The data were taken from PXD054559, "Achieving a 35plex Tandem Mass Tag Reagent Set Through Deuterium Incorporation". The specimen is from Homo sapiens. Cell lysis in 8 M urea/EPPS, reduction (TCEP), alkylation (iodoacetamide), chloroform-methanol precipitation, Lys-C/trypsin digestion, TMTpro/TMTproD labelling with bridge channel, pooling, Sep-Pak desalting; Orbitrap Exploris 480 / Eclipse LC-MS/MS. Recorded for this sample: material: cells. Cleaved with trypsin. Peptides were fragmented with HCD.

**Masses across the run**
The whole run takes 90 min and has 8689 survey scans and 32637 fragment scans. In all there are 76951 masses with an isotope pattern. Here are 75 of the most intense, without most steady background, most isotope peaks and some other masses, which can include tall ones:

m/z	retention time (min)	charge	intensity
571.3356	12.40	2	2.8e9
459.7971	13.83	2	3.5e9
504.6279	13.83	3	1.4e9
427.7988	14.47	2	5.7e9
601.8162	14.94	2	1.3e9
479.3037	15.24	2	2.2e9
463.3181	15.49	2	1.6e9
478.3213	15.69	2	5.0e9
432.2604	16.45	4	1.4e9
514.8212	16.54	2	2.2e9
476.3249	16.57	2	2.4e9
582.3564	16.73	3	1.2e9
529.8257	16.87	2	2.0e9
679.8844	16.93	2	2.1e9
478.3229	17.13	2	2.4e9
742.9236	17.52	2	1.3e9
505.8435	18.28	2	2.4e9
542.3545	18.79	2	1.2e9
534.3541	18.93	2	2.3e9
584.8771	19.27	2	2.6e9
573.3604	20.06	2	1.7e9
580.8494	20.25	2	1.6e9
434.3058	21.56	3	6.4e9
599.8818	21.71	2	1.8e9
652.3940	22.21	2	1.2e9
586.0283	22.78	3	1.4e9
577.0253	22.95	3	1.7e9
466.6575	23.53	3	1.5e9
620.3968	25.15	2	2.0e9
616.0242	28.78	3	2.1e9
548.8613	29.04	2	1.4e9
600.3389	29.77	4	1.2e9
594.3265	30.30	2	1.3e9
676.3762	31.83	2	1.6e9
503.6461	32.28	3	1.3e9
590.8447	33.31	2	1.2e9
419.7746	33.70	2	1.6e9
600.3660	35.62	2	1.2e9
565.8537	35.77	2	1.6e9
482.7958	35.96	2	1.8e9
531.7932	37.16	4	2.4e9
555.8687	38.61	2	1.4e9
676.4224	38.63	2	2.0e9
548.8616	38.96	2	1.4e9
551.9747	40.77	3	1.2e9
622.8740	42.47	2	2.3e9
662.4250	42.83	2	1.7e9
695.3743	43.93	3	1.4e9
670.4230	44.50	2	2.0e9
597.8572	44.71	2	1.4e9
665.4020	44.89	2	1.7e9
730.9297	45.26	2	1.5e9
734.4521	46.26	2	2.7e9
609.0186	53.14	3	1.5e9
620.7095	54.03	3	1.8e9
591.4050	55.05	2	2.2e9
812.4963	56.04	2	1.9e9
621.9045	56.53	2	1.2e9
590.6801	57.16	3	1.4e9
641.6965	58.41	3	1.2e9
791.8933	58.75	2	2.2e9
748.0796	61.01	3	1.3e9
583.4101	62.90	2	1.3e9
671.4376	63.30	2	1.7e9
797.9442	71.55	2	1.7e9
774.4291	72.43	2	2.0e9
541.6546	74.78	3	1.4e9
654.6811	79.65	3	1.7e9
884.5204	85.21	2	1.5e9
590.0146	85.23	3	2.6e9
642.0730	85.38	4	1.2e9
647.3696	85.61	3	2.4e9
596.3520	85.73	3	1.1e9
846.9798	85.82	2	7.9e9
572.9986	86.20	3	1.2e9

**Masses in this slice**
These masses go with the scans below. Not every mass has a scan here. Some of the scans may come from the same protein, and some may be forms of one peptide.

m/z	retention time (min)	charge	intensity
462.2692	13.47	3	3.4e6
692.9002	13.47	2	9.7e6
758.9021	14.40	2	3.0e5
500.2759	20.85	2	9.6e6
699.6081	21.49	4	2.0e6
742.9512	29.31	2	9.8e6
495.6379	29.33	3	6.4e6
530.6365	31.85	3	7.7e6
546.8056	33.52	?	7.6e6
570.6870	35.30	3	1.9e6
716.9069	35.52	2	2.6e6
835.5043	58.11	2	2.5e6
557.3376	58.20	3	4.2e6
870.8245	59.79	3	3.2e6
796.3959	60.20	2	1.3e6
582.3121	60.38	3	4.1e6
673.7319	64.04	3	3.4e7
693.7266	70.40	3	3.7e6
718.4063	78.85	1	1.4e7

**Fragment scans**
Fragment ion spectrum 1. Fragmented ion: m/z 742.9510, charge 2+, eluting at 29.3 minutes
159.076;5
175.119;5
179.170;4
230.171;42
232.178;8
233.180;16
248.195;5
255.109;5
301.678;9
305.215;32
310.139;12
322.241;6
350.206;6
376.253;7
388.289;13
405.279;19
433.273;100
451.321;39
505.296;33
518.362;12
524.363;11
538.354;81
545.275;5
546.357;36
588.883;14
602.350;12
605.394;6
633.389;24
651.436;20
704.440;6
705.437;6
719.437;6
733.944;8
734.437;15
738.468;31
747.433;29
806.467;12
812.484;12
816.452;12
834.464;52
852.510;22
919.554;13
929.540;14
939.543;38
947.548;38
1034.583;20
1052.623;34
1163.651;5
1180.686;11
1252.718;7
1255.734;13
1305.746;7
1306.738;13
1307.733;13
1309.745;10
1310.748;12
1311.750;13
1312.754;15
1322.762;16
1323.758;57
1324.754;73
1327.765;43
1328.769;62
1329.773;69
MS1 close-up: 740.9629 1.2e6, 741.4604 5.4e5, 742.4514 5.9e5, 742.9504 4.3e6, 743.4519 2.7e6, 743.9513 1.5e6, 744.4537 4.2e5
Rank 1: (+304.21)-QLSNSISK(+304.21)
Posterior probability: 0.99
Marked peaks:
159.076;5 (?)
175.119;5 (?)
179.170;4 (?)
230.171;42 (?)
232.178;8 (?)
233.180;16 (?)
248.195;5 (?)
255.109;5 (?)
301.678;9 (?)
305.215;32 (whole tag)
310.139;12 (?)
322.241;6 (?)
350.206;6 (?)
376.253;7 (?)
388.289;13 (?)
405.279;19 (a1)
433.273;100 (b1)
451.321;39 (y1)
505.296;33 (?)
518.362;12 (a2)
524.363;11 (?)
538.354;81 (y2)
545.275;5 (?)
546.357;36 (b2)
588.883;14 (?)
602.350;12 (?)
605.394;6 (a3)
633.389;24 (b3)
651.436;20 (y3)
704.440;6 (?)
705.437;6 (?)
719.437;6 (a4)
733.944;8 (parent-18(2+))
734.437;15 (parent-17(2+))
738.468;31 (y4)
747.433;29 (b4)
806.467;12 (a5)
812.484;12 (?)
816.452;12 (b5-18)
834.464;52 (b5)
852.510;22 (y5)
919.554;13 (a6)
929.540;14 (b6-18)
939.543;38 (y6)
947.548;38 (b6)
1034.583;20 (b7)
1052.623;34 (y7)
1163.651;5 (?)
1180.686;11 (?)
1252.718;7 (?)
1255.734;13 (?)
1305.746;7 (?)
1306.738;13 (?)
1307.733;13 (?)
1309.745;10 (?)
1310.748;12 (?)
1311.750;13 (?)
1312.754;15 (?)
1322.762;16 (?)
1323.758;57 (?)
1324.754;73 (?)
1327.765;43 (?)
1328.769;62 (?)
1329.773;69 (?)

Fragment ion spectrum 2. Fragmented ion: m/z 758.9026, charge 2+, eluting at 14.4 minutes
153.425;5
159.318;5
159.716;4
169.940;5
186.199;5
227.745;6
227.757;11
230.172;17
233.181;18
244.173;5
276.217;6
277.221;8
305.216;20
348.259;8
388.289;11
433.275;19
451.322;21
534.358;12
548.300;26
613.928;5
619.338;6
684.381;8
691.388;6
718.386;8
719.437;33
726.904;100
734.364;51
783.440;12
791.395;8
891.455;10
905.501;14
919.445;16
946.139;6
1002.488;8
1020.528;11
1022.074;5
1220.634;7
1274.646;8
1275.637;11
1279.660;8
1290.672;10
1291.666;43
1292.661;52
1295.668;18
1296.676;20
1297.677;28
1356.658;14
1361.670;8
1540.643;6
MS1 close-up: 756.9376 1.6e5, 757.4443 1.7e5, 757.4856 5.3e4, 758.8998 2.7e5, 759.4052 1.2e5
Rank 1: (+304.21)-QDADGQM(+15.99)K(+304.21)
Posterior probability: 0.99
Marked peaks:
153.425;5 (?)
159.318;5 (?)
159.716;4 (?)
169.940;5 (?)
186.199;5 (?)
227.745;6 (?)
227.757;11 (?)
230.172;17 (?)
233.181;18 (?)
244.173;5 (?)
276.217;6 (?)
277.221;8 (?)
305.216;20 (whole tag)
348.259;8 (?)
388.289;11 (?)
433.275;19 (b1)
451.322;21 (y1)
534.358;12 (y2-64)
548.300;26 (b2)
613.928;5 (?)
619.338;6 (b3)
684.381;8 (?)
691.388;6 (?)
718.386;8 (?)
719.437;33 (y4-64)
726.904;100 (parent-64(2+))
734.364;51 (b4)
783.440;12 (y4)
791.395;8 (b5)
891.455;10 (a6)
905.501;14 (y6-64)
919.445;16 (b6)
946.139;6 (?)
1002.488;8 (b7-64)
1020.528;11 (y7-64)
1022.074;5 (?)
1220.634;7 (?)
1274.646;8 (?)
1275.637;11 (?)
1279.660;8 (?)
1290.672;10 (?)
1291.666;43 (?)
1292.661;52 (?)
1295.668;18 (?)
1296.676;20 (?)
1297.677;28 (?)
1356.658;14 (?)
1361.670;8 (?)
1540.643;6 (?)

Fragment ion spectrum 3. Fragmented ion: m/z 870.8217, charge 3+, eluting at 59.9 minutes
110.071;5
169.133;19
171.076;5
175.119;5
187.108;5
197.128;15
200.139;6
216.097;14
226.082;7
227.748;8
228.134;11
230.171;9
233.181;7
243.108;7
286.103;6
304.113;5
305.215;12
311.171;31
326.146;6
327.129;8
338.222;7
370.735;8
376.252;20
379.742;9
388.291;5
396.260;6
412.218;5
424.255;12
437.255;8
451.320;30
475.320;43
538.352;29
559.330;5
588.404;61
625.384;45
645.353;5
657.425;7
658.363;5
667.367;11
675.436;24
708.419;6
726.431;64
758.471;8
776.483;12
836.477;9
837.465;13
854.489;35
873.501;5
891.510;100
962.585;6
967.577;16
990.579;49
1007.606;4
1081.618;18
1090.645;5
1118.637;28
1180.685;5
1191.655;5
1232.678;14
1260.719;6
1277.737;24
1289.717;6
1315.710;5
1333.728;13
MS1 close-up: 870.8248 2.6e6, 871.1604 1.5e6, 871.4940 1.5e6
Rank 1: (+304.21)-AVLSTDVQNTPVNLQTSSK(+304.21)
Posterior probability: 0.99
Marked peaks:
110.071;5 (?)
169.133;19 (internal-PV-28)
171.076;5 (?)
175.119;5 (?)
187.108;5 (?)
197.128;15 (internal-PV)
200.139;6 (internal-VQ-28)
216.097;14 (internal-NT)
226.082;7 (?)
227.748;8 (?)
228.134;11 (internal-VQ)
230.171;9 (?)
233.181;7 (?)
243.108;7 (internal-QN)
286.103;6 (internal-STD-18)
304.113;5 (internal-STD)
305.215;12 (whole tag)
311.171;31 (internal-PVN)
326.146;6 (?)
327.129;8 (?)
338.222;7 (?)
370.735;8 (?)
376.252;20 (b1)
379.742;9 (?)
388.291;5 (?)
396.260;6 (?)
412.218;5 (internal-NTPV)
424.255;12 (internal-PVNL)
437.255;8 (?)
451.320;30 (y1)
475.320;43 (b2)
538.352;29 (y2)
559.330;5 (?)
588.404;61 (b3)
625.384;45 (y3)
645.353;5 (?)
657.425;7 (b4-18)
658.363;5 (?)
667.367;11 (?)
675.436;24 (b4)
708.419;6 (y4-18)
726.431;64 (y4)
758.471;8 (b5-18)
776.483;12 (b5)
836.477;9 (y5-18)
837.465;13 (y5-17)
854.489;35 (y5)
873.501;5 (b6-18)
891.510;100 (b6)
962.585;6 (a7)
967.577;16 (y6)
990.579;49 (b7)
1007.606;4 (?)
1081.618;18 (y7)
1090.645;5 (a8)
1118.637;28 (b8)
1180.685;5 (y8)
1191.655;5 (?)
1232.678;14 (b9)
1260.719;6 (y9-17)
1277.737;24 (y9)
1289.717;6 (?)
1315.710;5 (b10-18)
1333.728;13 (b10)

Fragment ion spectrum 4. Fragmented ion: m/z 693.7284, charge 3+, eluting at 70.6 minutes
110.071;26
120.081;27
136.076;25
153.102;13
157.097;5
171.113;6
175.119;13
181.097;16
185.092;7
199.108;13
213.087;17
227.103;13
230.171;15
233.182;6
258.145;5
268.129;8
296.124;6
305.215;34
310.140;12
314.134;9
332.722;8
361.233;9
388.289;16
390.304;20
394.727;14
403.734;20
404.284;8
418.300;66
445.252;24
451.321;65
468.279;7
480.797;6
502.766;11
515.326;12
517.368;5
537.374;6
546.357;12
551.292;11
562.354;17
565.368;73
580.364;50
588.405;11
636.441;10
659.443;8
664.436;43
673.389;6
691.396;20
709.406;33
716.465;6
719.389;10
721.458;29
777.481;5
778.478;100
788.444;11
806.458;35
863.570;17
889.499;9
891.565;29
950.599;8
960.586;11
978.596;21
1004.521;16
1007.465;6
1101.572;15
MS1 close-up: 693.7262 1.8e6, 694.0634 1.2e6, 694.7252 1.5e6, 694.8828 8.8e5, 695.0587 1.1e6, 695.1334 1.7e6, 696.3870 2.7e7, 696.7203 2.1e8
Rank 1: (+304.21)-IFVGGLSPDT(-18.01)PEEK(+304.21)
Posterior probability: 0.85
Marked peaks:
110.071;26 (?)
120.081;27 (immonium F)
136.076;25 (?)
153.102;13 (internal-T(-18.01)P-28)
157.097;5 (internal-VG)
171.113;6 (internal-GL)
175.119;13 (?)
181.097;16 (internal-T(-18.01)P)
185.092;7 (internal-SP)
199.108;13 (internal-PE-28)
213.087;17 (internal-PD)
227.103;13 (internal-PE)
230.171;15 (?)
233.182;6 (?)
258.145;5 (internal-GLS)
268.129;8 (?)
296.124;6 (internal-PDT(-18.01))
305.215;34 (whole tag)
310.140;12 (internal-T(-18.01)PE)
314.134;9 (?)
332.722;8 (?)
361.233;9 (?)
388.289;16 (?)
390.304;20 (a1)
394.727;14 (y4-18(2+))
403.734;20 (y4(2+))
404.284;8 (?)
418.300;66 (b1)
445.252;24 (y5(2+))
451.321;65 (y1)
468.279;7 (?)
480.797;6 (?)
502.766;11 (y6(2+))
515.326;12 (?)
517.368;5 (?)
537.374;6 (a2)
546.357;12 (?)
551.292;11 (y7(2+))
562.354;17 (y2-18)
565.368;73 (b2)
580.364;50 (y2)
588.405;11 (?)
636.441;10 (a3)
659.443;8 (?)
664.436;43 (b3)
673.389;6 (?)
691.396;20 (y3-18)
709.406;33 (y3)
716.465;6 (?)
719.389;10 (?)
721.458;29 (b4)
777.481;5 (?)
778.478;100 (b5)
788.444;11 (y4-18)
806.458;35 (y4)
863.570;17 (a6)
889.499;9 (y5)
891.565;29 (b6)
950.599;8 (a7)
960.586;11 (b7-18)
978.596;21 (b7)
1004.521;16 (y6)
1007.465;6 (?)
1101.572;15 (y7)

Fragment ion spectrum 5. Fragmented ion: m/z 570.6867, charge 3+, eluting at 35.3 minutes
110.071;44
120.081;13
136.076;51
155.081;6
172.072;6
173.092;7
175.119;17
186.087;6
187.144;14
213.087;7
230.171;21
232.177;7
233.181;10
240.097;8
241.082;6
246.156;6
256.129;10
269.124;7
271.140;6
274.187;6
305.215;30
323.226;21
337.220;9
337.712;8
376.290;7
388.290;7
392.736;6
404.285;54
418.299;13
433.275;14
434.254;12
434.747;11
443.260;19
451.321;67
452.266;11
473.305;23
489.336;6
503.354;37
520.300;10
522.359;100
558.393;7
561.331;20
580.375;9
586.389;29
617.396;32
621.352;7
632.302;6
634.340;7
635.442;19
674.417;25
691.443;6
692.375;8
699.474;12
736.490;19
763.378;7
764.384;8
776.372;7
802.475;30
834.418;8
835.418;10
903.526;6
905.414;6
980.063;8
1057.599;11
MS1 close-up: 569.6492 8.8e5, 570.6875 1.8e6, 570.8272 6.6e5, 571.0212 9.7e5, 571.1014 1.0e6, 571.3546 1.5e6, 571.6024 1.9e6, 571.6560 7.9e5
Rank 1: (+304.21)-VVNGQTATIAK(+304.21)
Posterior probability: 0.99
Marked peaks:
110.071;44 (?)
120.081;13 (?)
136.076;51 (?)
155.081;6 (?)
172.072;6 (?)
173.092;7 (?)
175.119;17 (?)
186.087;6 (?)
187.144;14 (?)
213.087;7 (?)
230.171;21 (?)
232.177;7 (?)
233.181;10 (?)
240.097;8 (?)
241.082;6 (?)
246.156;6 (?)
256.129;10 (?)
269.124;7 (?)
271.140;6 (internal-VNG)
274.187;6 (?)
305.215;30 (whole tag)
323.226;21 (?)
337.220;9 (?)
337.712;8 (?)
376.290;7 (a1)
388.290;7 (?)
392.736;6 (?)
404.285;54 (b1)
418.299;13 (?)
433.275;14 (?)
434.254;12 (?)
434.747;11 (?)
443.260;19 (?)
451.321;67 (y1)
452.266;11 (?)
473.305;23 (?)
489.336;6 (?)
503.354;37 (b2)
520.300;10 (?)
522.359;100 (y2)
558.393;7 (?)
561.331;20 (?)
580.375;9 (?)
586.389;29 (?)
617.396;32 (b3)
621.352;7 (?)
632.302;6 (?)
634.340;7 (?)
635.442;19 (y3)
674.417;25 (b4)
691.443;6 (?)
692.375;8 (?)
699.474;12 (?)
736.490;19 (y4)
763.378;7 (?)
764.384;8 (?)
776.372;7 (?)
802.475;30 (b5)
834.418;8 (?)
835.418;10 (?)
903.526;6 (b6)
905.414;6 (?)
980.063;8 (?)
1057.599;11 (b8-18)

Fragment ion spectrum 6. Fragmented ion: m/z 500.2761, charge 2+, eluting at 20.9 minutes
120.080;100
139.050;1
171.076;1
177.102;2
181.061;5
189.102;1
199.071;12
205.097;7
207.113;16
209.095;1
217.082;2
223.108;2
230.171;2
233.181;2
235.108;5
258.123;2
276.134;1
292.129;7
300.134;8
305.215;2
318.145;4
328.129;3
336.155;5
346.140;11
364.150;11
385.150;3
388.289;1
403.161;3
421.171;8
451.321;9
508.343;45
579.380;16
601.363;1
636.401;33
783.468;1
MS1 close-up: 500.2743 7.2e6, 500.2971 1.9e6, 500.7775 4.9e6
Rank 1: (+42.01)-SSFGAGK(+304.21)
Posterior probability: 0.99
Marked peaks:
120.080;100 (immonium F)
139.050;1 (?)
171.076;1 (?)
177.102;2 (internal-FG-28)
181.061;5 (?)
189.102;1 (?)
199.071;12 (b2-18)
205.097;7 (internal-FG)
207.113;16 (internal-SF-28)
209.095;1 (?)
217.082;2 (b2)
223.108;2 (?)
230.171;2 (?)
233.181;2 (?)
235.108;5 (internal-SF)
258.123;2 (?)
276.134;1 (internal-FGA)
292.129;7 (internal-SFG)
300.134;8 (?)
305.215;2 (whole tag)
318.145;4 (?)
328.129;3 (?)
336.155;5 (a3)
346.140;11 (b3-18)
364.150;11 (b3)
385.150;3 (?)
388.289;1 (?)
403.161;3 (b4-18)
421.171;8 (b4)
451.321;9 (y1)
508.343;45 (y2)
579.380;16 (y3)
601.363;1 (?)
636.401;33 (y4)
783.468;1 (y5)

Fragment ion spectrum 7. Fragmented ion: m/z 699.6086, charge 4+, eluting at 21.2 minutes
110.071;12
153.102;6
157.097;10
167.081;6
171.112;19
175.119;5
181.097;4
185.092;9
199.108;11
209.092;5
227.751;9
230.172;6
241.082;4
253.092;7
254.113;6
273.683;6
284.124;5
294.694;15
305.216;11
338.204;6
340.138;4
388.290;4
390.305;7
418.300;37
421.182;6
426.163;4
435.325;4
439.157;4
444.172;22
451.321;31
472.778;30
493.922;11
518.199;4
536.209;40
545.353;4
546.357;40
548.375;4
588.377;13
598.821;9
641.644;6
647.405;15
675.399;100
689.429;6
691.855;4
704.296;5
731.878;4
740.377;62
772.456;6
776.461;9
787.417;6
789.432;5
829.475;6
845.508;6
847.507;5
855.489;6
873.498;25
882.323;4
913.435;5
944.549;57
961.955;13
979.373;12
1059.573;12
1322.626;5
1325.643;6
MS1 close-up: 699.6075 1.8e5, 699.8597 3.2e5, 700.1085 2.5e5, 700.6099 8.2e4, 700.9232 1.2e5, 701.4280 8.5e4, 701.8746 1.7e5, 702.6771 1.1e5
Rank 1: (+304.21)-LQEPTPSSGDPGEHDPASTHK(+304.21)
Posterior probability: 0.99
Marked peaks:
110.071;12 (immonium H)
153.102;6 (?)
157.097;10 (internal-PS-28)
167.081;6 (internal-PS-18)
171.112;19 (internal-PT-28)
175.119;5 (?)
181.097;4 (internal-PT-18)
185.092;9 (internal-PS)
199.108;11 (internal-PT)
209.092;5 (?)
227.751;9 (?)
230.172;6 (?)
241.082;4 (?)
253.092;7 (internal-HD)
254.113;6 (?)
273.683;6 (?)
284.124;5 (internal-PGE)
294.694;15 (y2(2+))
305.216;11 (whole tag)
338.204;6 (?)
340.138;4 (?)
388.290;4 (?)
390.305;7 (a1)
418.300;37 (b1)
421.182;6 (internal-PGEH)
426.163;4 (?)
435.325;4 (?)
439.157;4 (internal-GEHD)
444.172;22 (internal-PSSGD)
451.321;31 (y1)
472.778;30 (y6(2+))
493.922;11 (y11(3+))
518.199;4 (?)
536.209;40 (internal-PGEHD)
545.353;4 (?)
546.357;40 (b2)
548.375;4 (?)
588.377;13 (y2)
598.821;9 (y8(2+))
641.644;6 (y16(3+))
647.405;15 (a3)
675.399;100 (b3)
689.429;6 (y3)
691.855;4 (y10(2+))
704.296;5 (?)
731.878;4 (y11-17(2+))
740.377;62 (y11(2+))
772.456;6 (b4)
776.461;9 (y4)
787.417;6 (?)
789.432;5 (?)
829.475;6 (y5-18)
845.508;6 (a5)
847.507;5 (y5)
855.489;6 (b5-18)
873.498;25 (b5)
882.323;4 (?)
913.435;5 (y15(2+))
944.549;57 (y6)
961.955;13 (y16(2+))
979.373;12 (?)
1059.573;12 (y7)
1322.626;5 (?)
1325.643;6 (?)

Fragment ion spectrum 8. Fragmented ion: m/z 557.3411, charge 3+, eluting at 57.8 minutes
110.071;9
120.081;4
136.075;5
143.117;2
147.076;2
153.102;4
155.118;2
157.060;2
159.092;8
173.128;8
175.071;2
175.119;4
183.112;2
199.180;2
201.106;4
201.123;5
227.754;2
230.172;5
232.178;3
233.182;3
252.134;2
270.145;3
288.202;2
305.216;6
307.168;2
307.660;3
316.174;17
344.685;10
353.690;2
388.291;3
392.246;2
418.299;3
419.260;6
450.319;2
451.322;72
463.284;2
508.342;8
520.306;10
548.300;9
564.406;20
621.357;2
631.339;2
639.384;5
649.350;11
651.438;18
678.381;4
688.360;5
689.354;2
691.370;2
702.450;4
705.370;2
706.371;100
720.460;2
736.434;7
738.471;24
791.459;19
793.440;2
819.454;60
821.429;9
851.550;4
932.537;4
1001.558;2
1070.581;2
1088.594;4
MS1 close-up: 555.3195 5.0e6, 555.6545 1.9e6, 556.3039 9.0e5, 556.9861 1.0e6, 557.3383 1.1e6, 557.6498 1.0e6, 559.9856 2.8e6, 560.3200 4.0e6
Rank 1: (+304.21)-NETGLLSSIK(+304.21)
Posterior probability: 0.90
Marked peaks:
110.071;9 (?)
120.081;4 (?)
136.075;5 (?)
143.117;2 (?)
147.076;2 (internal-SS-28)
153.102;4 (?)
155.118;2 (?)
157.060;2 (internal-SS-18)
159.092;8 (?)
173.128;8 (internal-LS-28)
175.071;2 (internal-SS)
175.119;4 (?)
183.112;2 (internal-LS-18)
199.180;2 (?)
201.106;4 (?)
201.123;5 (internal-LS)
227.754;2 (?)
230.172;5 (?)
232.178;3 (?)
233.182;3 (?)
252.134;2 (?)
270.145;3 (?)
288.202;2 (?)
305.216;6 (whole tag)
307.168;2 (?)
307.660;3 (?)
316.174;17 (?)
344.685;10 (?)
353.690;2 (?)
388.291;3 (?)
392.246;2 (?)
418.299;3 (?)
419.260;6 (b1)
450.319;2 (?)
451.322;72 (y1)
463.284;2 (?)
508.342;8 (?)
520.306;10 (a2)
548.300;9 (b2)
564.406;20 (y2)
621.357;2 (a3)
631.339;2 (b3-18)
639.384;5 (?)
649.350;11 (b3)
651.438;18 (y3)
678.381;4 (?)
688.360;5 (b4-18)
689.354;2 (?)
691.370;2 (?)
702.450;4 (?)
705.370;2 (?)
706.371;100 (b4)
720.460;2 (y4-18)
736.434;7 (?)
738.471;24 (y4)
791.459;19 (a5)
793.440;2 (?)
819.454;60 (b5)
821.429;9 (?)
851.550;4 (y5)
932.537;4 (b6)
1001.558;2 (b7-18)
1070.581;2 (?)
1088.594;4 (b8-18)

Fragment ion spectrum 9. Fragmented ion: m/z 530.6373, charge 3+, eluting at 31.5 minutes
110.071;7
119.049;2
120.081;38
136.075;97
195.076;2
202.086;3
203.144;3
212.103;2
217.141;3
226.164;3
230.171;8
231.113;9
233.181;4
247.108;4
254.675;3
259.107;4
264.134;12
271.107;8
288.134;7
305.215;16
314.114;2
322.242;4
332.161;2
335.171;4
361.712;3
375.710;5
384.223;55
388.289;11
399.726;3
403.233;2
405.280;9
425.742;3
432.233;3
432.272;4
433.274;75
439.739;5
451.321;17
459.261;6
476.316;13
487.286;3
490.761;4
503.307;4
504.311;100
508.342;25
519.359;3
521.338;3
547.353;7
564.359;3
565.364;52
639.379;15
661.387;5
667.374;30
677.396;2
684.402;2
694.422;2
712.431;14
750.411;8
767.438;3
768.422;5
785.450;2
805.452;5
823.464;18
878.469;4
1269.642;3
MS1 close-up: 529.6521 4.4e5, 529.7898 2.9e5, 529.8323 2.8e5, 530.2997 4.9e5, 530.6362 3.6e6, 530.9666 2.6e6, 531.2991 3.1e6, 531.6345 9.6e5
Rank 1: (+304.21)-QAYT(-18.01)QFGGK(+304.21)
Posterior probability: 0.85
Marked peaks:
110.071;7 (?)
119.049;2 (?)
120.081;38 (immonium F)
136.075;97 (immonium Y)
195.076;2 (?)
202.086;3 (?)
203.144;3 (?)
212.103;2 (internal-T(-18.01)Q)
217.141;3 (?)
226.164;3 (y1(2+))
230.171;8 (?)
231.113;9 (?)
233.181;4 (?)
247.108;4 (internal-YT(-18.01))
254.675;3 (y2(2+))
259.107;4 (?)
264.134;12 (?)
271.107;8 (?)
288.134;7 (?)
305.215;16 (whole tag)
314.114;2 (?)
322.242;4 (?)
332.161;2 (?)
335.171;4 (?)
361.712;3 (?)
375.710;5 (?)
384.223;55 (?)
388.289;11 (?)
399.726;3 (?)
403.233;2 (?)
405.280;9 (a1)
425.742;3 (?)
432.233;3 (?)
432.272;4 (?)
433.274;75 (b1)
439.739;5 (?)
451.321;17 (y1)
459.261;6 (?)
476.316;13 (a2)
487.286;3 (b2-17)
490.761;4 (?)
503.307;4 (?)
504.311;100 (b2)
508.342;25 (y2)
519.359;3 (?)
521.338;3 (?)
547.353;7 (y3-18)
564.359;3 (?)
565.364;52 (y3)
639.379;15 (a3)
661.387;5 (?)
667.374;30 (b3)
677.396;2 (?)
684.402;2 (?)
694.422;2 (y4-18)
712.431;14 (y4)
750.411;8 (b4)
767.438;3 (?)
768.422;5 (?)
785.450;2 (?)
805.452;5 (?)
823.464;18 (y5-17)
878.469;4 (b5)
1269.642;3 (?)

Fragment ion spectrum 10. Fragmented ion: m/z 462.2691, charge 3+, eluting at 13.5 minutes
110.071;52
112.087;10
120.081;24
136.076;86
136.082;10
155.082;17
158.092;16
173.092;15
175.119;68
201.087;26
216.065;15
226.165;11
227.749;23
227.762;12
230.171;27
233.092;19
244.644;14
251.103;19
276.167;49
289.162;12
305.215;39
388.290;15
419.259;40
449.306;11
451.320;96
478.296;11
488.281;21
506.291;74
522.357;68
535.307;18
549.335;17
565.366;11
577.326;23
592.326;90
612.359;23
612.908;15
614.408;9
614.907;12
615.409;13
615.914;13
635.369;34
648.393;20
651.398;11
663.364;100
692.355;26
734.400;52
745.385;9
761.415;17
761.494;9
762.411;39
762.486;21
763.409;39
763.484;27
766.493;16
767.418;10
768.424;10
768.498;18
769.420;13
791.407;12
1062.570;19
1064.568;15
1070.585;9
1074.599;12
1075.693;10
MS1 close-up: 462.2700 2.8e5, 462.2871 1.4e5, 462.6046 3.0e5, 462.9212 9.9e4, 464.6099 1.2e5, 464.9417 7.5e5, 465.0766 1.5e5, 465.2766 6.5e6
Rank 1: (+304.21)-TEGAAEAK(+304.21)
Posterior probability: 0.85
Marked peaks:
110.071;52 (?)
112.087;10 (?)
120.081;24 (?)
136.076;86 (?)
136.082;10 (?)
155.082;17 (?)
158.092;16 (?)
173.092;15 (?)
175.119;68 (?)
201.087;26 (?)
216.065;15 (?)
226.165;11 (y1(2+))
227.749;23 (?)
227.762;12 (?)
230.171;27 (?)
233.092;19 (?)
244.644;14 (?)
251.103;19 (?)
276.167;49 (?)
289.162;12 (?)
305.215;39 (whole tag)
388.290;15 (?)
419.259;40 (?)
449.306;11 (?)
451.320;96 (y1)
478.296;11 (?)
488.281;21 (?)
506.291;74 (?)
522.357;68 (y2)
535.307;18 (b2)
549.335;17 (?)
565.366;11 (?)
577.326;23 (?)
592.326;90 (b3)
612.359;23 (?)
612.908;15 (?)
614.408;9 (?)
614.907;12 (?)
615.409;13 (?)
615.914;13 (?)
635.369;34 (a4)
648.393;20 (?)
651.398;11 (y3)
663.364;100 (b4)
692.355;26 (?)
734.400;52 (b5)
745.385;9 (?)
761.415;17 (?)
761.494;9 (?)
762.411;39 (?)
762.486;21 (?)
763.409;39 (?)
763.484;27 (?)
766.493;16 (?)
767.418;10 (?)
768.424;10 (?)
768.498;18 (?)
769.420;13 (?)
791.407;12 (?)
1062.570;19 (?)
1064.568;15 (?)
1070.585;9 (?)
1074.599;12 (?)
1075.693;10 (?)

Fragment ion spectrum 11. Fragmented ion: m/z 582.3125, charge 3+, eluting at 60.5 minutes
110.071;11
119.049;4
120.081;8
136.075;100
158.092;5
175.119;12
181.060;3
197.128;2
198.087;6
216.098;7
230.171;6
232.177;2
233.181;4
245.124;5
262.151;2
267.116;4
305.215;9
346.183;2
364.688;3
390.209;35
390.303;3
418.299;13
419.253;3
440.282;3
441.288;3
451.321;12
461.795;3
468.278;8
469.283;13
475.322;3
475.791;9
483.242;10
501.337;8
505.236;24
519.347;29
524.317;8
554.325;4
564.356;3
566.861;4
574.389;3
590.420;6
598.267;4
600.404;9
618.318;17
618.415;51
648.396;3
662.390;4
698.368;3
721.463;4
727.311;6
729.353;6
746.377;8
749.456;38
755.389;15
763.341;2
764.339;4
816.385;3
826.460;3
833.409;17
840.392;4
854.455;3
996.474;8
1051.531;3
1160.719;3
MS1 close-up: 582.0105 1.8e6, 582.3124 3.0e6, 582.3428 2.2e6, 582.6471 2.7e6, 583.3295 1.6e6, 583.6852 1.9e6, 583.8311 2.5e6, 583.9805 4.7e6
Rank 1: (+304.21)-LTVMYSQIN(+0.98)GASR
Posterior probability: 0.99
Marked peaks:
110.071;11 (?)
119.049;4 (?)
120.081;8 (?)
136.075;100 (immonium Y)
158.092;5 (y1-17)
175.119;12 (y1)
181.060;3 (?)
197.128;2 (?)
198.087;6 (internal-SQ-18)
216.098;7 (internal-SQ)
230.171;6 (?)
232.177;2 (?)
233.181;4 (?)
245.124;5 (y2-17)
262.151;2 (y2)
267.116;4 (?)
305.215;9 (whole tag)
346.183;2 (?)
364.688;3 (y7-18(2+))
390.209;35 (y4)
390.303;3 (a1)
418.299;13 (b1)
419.253;3 (?)
440.282;3 (?)
441.288;3 (?)
451.321;12 (?)
461.795;3 (?)
468.278;8 (?)
469.283;13 (?)
475.322;3 (?)
475.791;9 (?)
483.242;10 (?)
501.337;8 (b2-18)
505.236;24 (y5)
519.347;29 (b2)
524.317;8 (?)
554.325;4 (?)
564.356;3 (?)
566.861;4 (?)
574.389;3 (?)
590.420;6 (a3)
598.267;4 (?)
600.404;9 (b3-18)
618.318;17 (y6)
618.415;51 (b3)
648.396;3 (?)
662.390;4 (?)
698.368;3 (?)
721.463;4 (a4)
727.311;6 (?)
729.353;6 (y7-17)
746.377;8 (y7)
749.456;38 (b4)
755.389;15 (?)
763.341;2 (?)
764.339;4 (?)
816.385;3 (y8-17)
826.460;3 (?)
833.409;17 (y8)
840.392;4 (?)
854.455;3 (?)
996.474;8 (y9)
1051.531;3 (?)
1160.719;3 (?)

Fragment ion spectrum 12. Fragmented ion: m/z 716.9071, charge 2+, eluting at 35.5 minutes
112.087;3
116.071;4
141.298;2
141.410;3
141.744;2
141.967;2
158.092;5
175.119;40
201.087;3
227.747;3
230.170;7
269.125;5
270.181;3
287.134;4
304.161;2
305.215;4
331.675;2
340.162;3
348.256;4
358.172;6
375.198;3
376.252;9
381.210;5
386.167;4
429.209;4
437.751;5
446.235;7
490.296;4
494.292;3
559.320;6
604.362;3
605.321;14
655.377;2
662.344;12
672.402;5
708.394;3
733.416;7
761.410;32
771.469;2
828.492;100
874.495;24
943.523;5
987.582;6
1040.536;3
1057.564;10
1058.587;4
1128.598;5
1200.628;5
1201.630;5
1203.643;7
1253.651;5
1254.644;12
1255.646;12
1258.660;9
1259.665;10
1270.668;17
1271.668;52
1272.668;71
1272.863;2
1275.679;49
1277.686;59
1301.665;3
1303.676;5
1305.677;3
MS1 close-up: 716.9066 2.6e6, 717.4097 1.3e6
Rank 1: (+304.21)-ANDGVLLAAER
Posterior probability: 0.99
Marked peaks:
112.087;3 (immonium R-17)
116.071;4 (?)
141.298;2 (?)
141.410;3 (?)
141.744;2 (?)
141.967;2 (?)
158.092;5 (y1-17)
175.119;40 (y1)
201.087;3 (internal-AE)
227.747;3 (?)
230.170;7 (?)
269.125;5 (?)
270.181;3 (internal-GVL)
287.134;4 (y2-17)
304.161;2 (y2)
305.215;4 (whole tag)
331.675;2 (?)
340.162;3 (?)
348.256;4 (a1)
358.172;6 (y3-17)
375.198;3 (y3)
376.252;9 (b1)
381.210;5 (?)
386.167;4 (internal-NDGV)
429.209;4 (y4-17)
437.751;5 (?)
446.235;7 (y4)
490.296;4 (b2)
494.292;3 (?)
559.320;6 (y5)
604.362;3 (?)
605.321;14 (b3)
655.377;2 (y6-17)
662.344;12 (b4)
672.402;5 (y6)
708.394;3 (parent-17(2+))
733.416;7 (a5)
761.410;32 (b5)
771.469;2 (y7)
828.492;100 (y8)
874.495;24 (b6)
943.523;5 (y9)
987.582;6 (b7)
1040.536;3 (y10-17)
1057.564;10 (y10)
1058.587;4 (?)
1128.598;5 (?)
1200.628;5 (?)
1201.630;5 (?)
1203.643;7 (?)
1253.651;5 (?)
1254.644;12 (?)
1255.646;12 (?)
1258.660;9 (?)
1259.665;10 (?)
1270.668;17 (?)
1271.668;52 (?)
1272.668;71 (?)
1272.863;2 (?)
1275.679;49 (?)
1277.686;59 (?)
1301.665;3 (?)
1303.676;5 (?)
1305.677;3 (?)

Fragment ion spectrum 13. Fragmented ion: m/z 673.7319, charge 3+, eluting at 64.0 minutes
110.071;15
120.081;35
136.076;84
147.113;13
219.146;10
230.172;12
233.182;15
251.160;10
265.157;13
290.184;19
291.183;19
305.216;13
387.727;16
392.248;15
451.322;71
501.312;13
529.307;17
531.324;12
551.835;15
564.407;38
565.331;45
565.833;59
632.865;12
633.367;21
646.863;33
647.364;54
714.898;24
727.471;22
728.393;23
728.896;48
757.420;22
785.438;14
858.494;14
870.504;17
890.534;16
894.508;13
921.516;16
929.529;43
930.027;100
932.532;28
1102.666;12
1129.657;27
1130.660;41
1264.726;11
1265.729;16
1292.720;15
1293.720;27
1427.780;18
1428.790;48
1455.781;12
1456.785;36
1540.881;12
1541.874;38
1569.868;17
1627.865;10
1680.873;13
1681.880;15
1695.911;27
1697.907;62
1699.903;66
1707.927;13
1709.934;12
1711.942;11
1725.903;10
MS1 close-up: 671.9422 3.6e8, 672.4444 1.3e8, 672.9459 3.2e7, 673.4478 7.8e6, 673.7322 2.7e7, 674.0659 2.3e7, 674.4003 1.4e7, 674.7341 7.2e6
Rank 1: (+304.21)-SRPELLEYYIK(+304.21)
Posterior probability: 0.99
Marked peaks:
110.071;15 (?)
120.081;35 (?)
136.076;84 (immonium Y)
147.113;13 (?)
219.146;10 (?)
230.172;12 (?)
233.182;15 (?)
251.160;10 (?)
265.157;13 (?)
290.184;19 (?)
291.183;19 (?)
305.216;13 (whole tag)
387.727;16 (b4(2+))
392.248;15 (b1)
451.322;71 (y1)
501.312;13 (?)
529.307;17 (?)
531.324;12 (b2-17)
551.835;15 (?)
564.407;38 (y2)
565.331;45 (b7(2+))
565.833;59 (b7(2+) 13C)
632.865;12 (?)
633.367;21 (?)
646.863;33 (b8(2+))
647.364;54 (?)
714.898;24 (?)
727.471;22 (y3)
728.393;23 (b9(2+))
728.896;48 (?)
757.420;22 (b4-17)
785.438;14 (?)
858.494;14 (?)
870.504;17 (b5-17)
890.534;16 (y4)
894.508;13 (?)
921.516;16 (?)
929.529;43 (?)
930.027;100 (?)
932.532;28 (?)
1102.666;12 (?)
1129.657;27 (b7)
1130.660;41 (?)
1264.726;11 (a8)
1265.729;16 (a8 13C)
1292.720;15 (b8)
1293.720;27 (?)
1427.780;18 (?)
1428.790;48 (?)
1455.781;12 (b9)
1456.785;36 (?)
1540.881;12 (?)
1541.874;38 (?)
1569.868;17 (?)
1627.865;10 (?)
1680.873;13 (?)
1681.880;15 (?)
1695.911;27 (?)
1697.907;62 (?)
1699.903;66 (?)
1707.927;13 (?)
1709.934;12 (?)
1711.942;11 (?)
1725.903;10 (?)

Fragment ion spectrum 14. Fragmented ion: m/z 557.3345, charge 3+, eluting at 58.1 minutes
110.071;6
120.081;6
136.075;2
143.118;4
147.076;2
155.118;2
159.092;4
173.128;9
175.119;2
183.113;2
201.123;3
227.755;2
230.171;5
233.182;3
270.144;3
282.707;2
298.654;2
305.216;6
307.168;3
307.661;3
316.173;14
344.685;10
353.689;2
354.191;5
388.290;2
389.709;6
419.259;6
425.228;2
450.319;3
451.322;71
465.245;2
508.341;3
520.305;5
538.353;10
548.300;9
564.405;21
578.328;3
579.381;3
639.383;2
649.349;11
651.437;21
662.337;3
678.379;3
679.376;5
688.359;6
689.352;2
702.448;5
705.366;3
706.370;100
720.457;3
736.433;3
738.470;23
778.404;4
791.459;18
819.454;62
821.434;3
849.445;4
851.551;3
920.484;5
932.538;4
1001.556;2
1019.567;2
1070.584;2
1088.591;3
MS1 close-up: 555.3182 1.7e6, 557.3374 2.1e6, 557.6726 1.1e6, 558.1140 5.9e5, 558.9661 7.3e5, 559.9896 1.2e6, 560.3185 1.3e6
The same precursor as scan 8 and at about the same time. The peaks in common include that scan's b4, b5, b6, y1, y2, y3, y4 and y5.
Rank 1: (+304.21)-NETGLLSSIK(+304.21)
Posterior probability: 0.90
Marked peaks:
110.071;6 (?)
120.081;6 (?)
136.075;2 (?)
143.118;4 (?)
147.076;2 (?)
155.118;2 (?)
159.092;4 (?)
173.128;9 (internal-LS-28)
175.119;2 (?)
183.113;2 (internal-LS-18)
201.123;3 (internal-LS)
227.755;2 (?)
230.171;5 (?)
233.182;3 (?)
270.144;3 (?)
282.707;2 (y2(2+))
298.654;2 (?)
305.216;6 (whole tag)
307.168;3 (?)
307.661;3 (?)
316.173;14 (?)
344.685;10 (?)
353.689;2 (?)
354.191;5 (?)
388.290;2 (?)
389.709;6 (?)
419.259;6 (b1)
425.228;2 (?)
450.319;3 (?)
451.322;71 (y1)
465.245;2 (?)
508.341;3 (?)
520.305;5 (a2)
538.353;10 (?)
548.300;9 (b2)
564.405;21 (y2)
578.328;3 (?)
579.381;3 (?)
639.383;2 (?)
649.349;11 (b3)
651.437;21 (y3)
662.337;3 (?)
678.379;3 (a4)
679.376;5 (?)
688.359;6 (b4-18)
689.352;2 (?)
702.448;5 (?)
705.366;3 (?)
706.370;100 (b4)
720.457;3 (y4-18)
736.433;3 (?)
738.470;23 (y4)
778.404;4 (?)
791.459;18 (a5)
819.454;62 (b5)
821.434;3 (?)
849.445;4 (?)
851.551;3 (y5)
920.484;5 (?)
932.538;4 (b6)
1001.556;2 (b7-18)
1019.567;2 (b7)
1070.584;2 (?)
1088.591;3 (b8-18)

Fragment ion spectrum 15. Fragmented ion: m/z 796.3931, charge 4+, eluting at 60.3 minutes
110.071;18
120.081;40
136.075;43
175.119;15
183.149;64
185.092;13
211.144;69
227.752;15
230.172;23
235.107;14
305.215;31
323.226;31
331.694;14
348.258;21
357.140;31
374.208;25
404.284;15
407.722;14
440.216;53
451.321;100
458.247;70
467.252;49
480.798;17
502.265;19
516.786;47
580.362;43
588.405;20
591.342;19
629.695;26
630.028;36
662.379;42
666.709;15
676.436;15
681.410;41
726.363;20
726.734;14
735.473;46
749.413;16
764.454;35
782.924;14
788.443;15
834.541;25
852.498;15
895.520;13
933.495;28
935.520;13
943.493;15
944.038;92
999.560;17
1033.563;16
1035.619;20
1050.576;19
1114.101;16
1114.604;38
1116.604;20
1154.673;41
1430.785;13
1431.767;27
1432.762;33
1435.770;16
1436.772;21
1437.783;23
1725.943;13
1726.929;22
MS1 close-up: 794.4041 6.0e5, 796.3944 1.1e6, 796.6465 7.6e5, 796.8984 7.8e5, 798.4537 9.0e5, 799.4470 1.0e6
Rank 1: (+304.21)-GATGASTTVYAIEANGDPSGDFDTEK(+304.21)
Posterior probability: 0.90
Marked peaks:
110.071;18 (?)
120.081;40 (immonium F)
136.075;43 (immonium Y)
175.119;15 (?)
183.149;64 (?)
185.092;13 (?)
211.144;69 (?)
227.752;15 (?)
230.172;23 (?)
235.107;14 (?)
305.215;31 (whole tag)
323.226;31 (?)
331.694;14 (?)
348.258;21 (?)
357.140;31 (internal-GDPS)
374.208;25 (?)
404.284;15 (?)
407.722;14 (?)
440.216;53 (?)
451.321;100 (y1)
458.247;70 (?)
467.252;49 (?)
480.798;17 (?)
502.265;19 (?)
516.786;47 (?)
580.362;43 (y2)
588.405;20 (?)
591.342;19 (b4)
629.695;26 (?)
630.028;36 (?)
662.379;42 (b5)
666.709;15 (?)
676.436;15 (?)
681.410;41 (y3)
726.363;20 (?)
726.734;14 (?)
735.473;46 (?)
749.413;16 (b6)
764.454;35 (?)
782.924;14 (?)
788.443;15 (?)
834.541;25 (?)
852.498;15 (?)
895.520;13 (?)
933.495;28 (b8-18)
935.520;13 (?)
943.493;15 (?)
944.038;92 (?)
999.560;17 (?)
1033.563;16 (?)
1035.619;20 (?)
1050.576;19 (b9)
1114.101;16 (?)
1114.604;38 (?)
1116.604;20 (?)
1154.673;41 (?)
1430.785;13 (?)
1431.767;27 (?)
1432.762;33 (?)
1435.770;16 (?)
1436.772;21 (?)
1437.783;23 (?)
1725.943;13 (?)
1726.929;22 (?)

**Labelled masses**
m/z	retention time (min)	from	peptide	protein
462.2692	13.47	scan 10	(+304.21)-TEGAAEAK(+304.21)	BASP1
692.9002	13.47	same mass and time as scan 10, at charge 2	(+304.21)-TEGAAEAK(+304.21)	BASP1
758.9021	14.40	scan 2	(+304.21)-QDADGQM(+15.99)K(+304.21)	ROCK2
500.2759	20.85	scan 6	(+42.01)-SSFGAGK(+304.21)	EML2
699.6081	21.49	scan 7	(+304.21)-LQEPTPSSGDPGEHDPASTHK(+304.21)	TRIM25
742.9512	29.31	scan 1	(+304.21)-QLSNSISK(+304.21)	PHF21A
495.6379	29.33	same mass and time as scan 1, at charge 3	(+304.21)-QLSNSISK(+304.21)	PHF21A
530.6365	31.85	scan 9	(+304.21)-QAYT(-18.01)QFGGK(+304.21)	PSMA4
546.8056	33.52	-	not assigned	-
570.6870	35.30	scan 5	(+304.21)-VVNGQTATIAK(+304.21)	PHF21A
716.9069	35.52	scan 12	(+304.21)-ANDGVLLAAER	PSMA4
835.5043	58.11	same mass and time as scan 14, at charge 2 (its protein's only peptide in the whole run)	(+304.21)-NETGLLSSIK(+304.21)	CTDSPL2 (rests on one peptide)
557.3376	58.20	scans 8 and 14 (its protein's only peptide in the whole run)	(+304.21)-NETGLLSSIK(+304.21)	CTDSPL2 (rests on one peptide)
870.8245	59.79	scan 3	(+304.21)-AVLSTDVQNTPVNLQTSSK(+304.21)	PHF21A
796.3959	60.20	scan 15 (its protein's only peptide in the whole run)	(+304.21)-GATGASTTVYAIEANGDPSGDFDTEK(+304.21)	CHD2 (rests on one peptide)
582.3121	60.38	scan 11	(+304.21)-LTVMYSQIN(+0.98)GASR	TRIM25
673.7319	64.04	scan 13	(+304.21)-SRPELLEYYIK(+304.21)	TRIM25
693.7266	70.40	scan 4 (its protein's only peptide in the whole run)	(+304.21)-IFVGGLSPDT(-18.01)PEEK(+304.21)	HNRNPD (rests on one peptide)
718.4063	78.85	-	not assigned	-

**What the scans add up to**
- Scans 1, 3 and 5: 3 peptides of PHD finger protein 21A (PHF21A, Q96BD5). These scans cover residues 167-185, 286-296 and 589-596 of its 680 residues.
- Scans 7, 11 and 13: 3 peptides of E3 ubiquitin/ISG15 ligase TRIM25 (TRIM25, Q14258). These scans cover residues 206-218, 355-375 and 448-458 of its 630 residues.
- Scans 9 and 12: 2 peptides of Proteasome subunit alpha type-4 (PSMA4, P25789). These scans cover residues 39-49 and 119-127 of its 261 residues.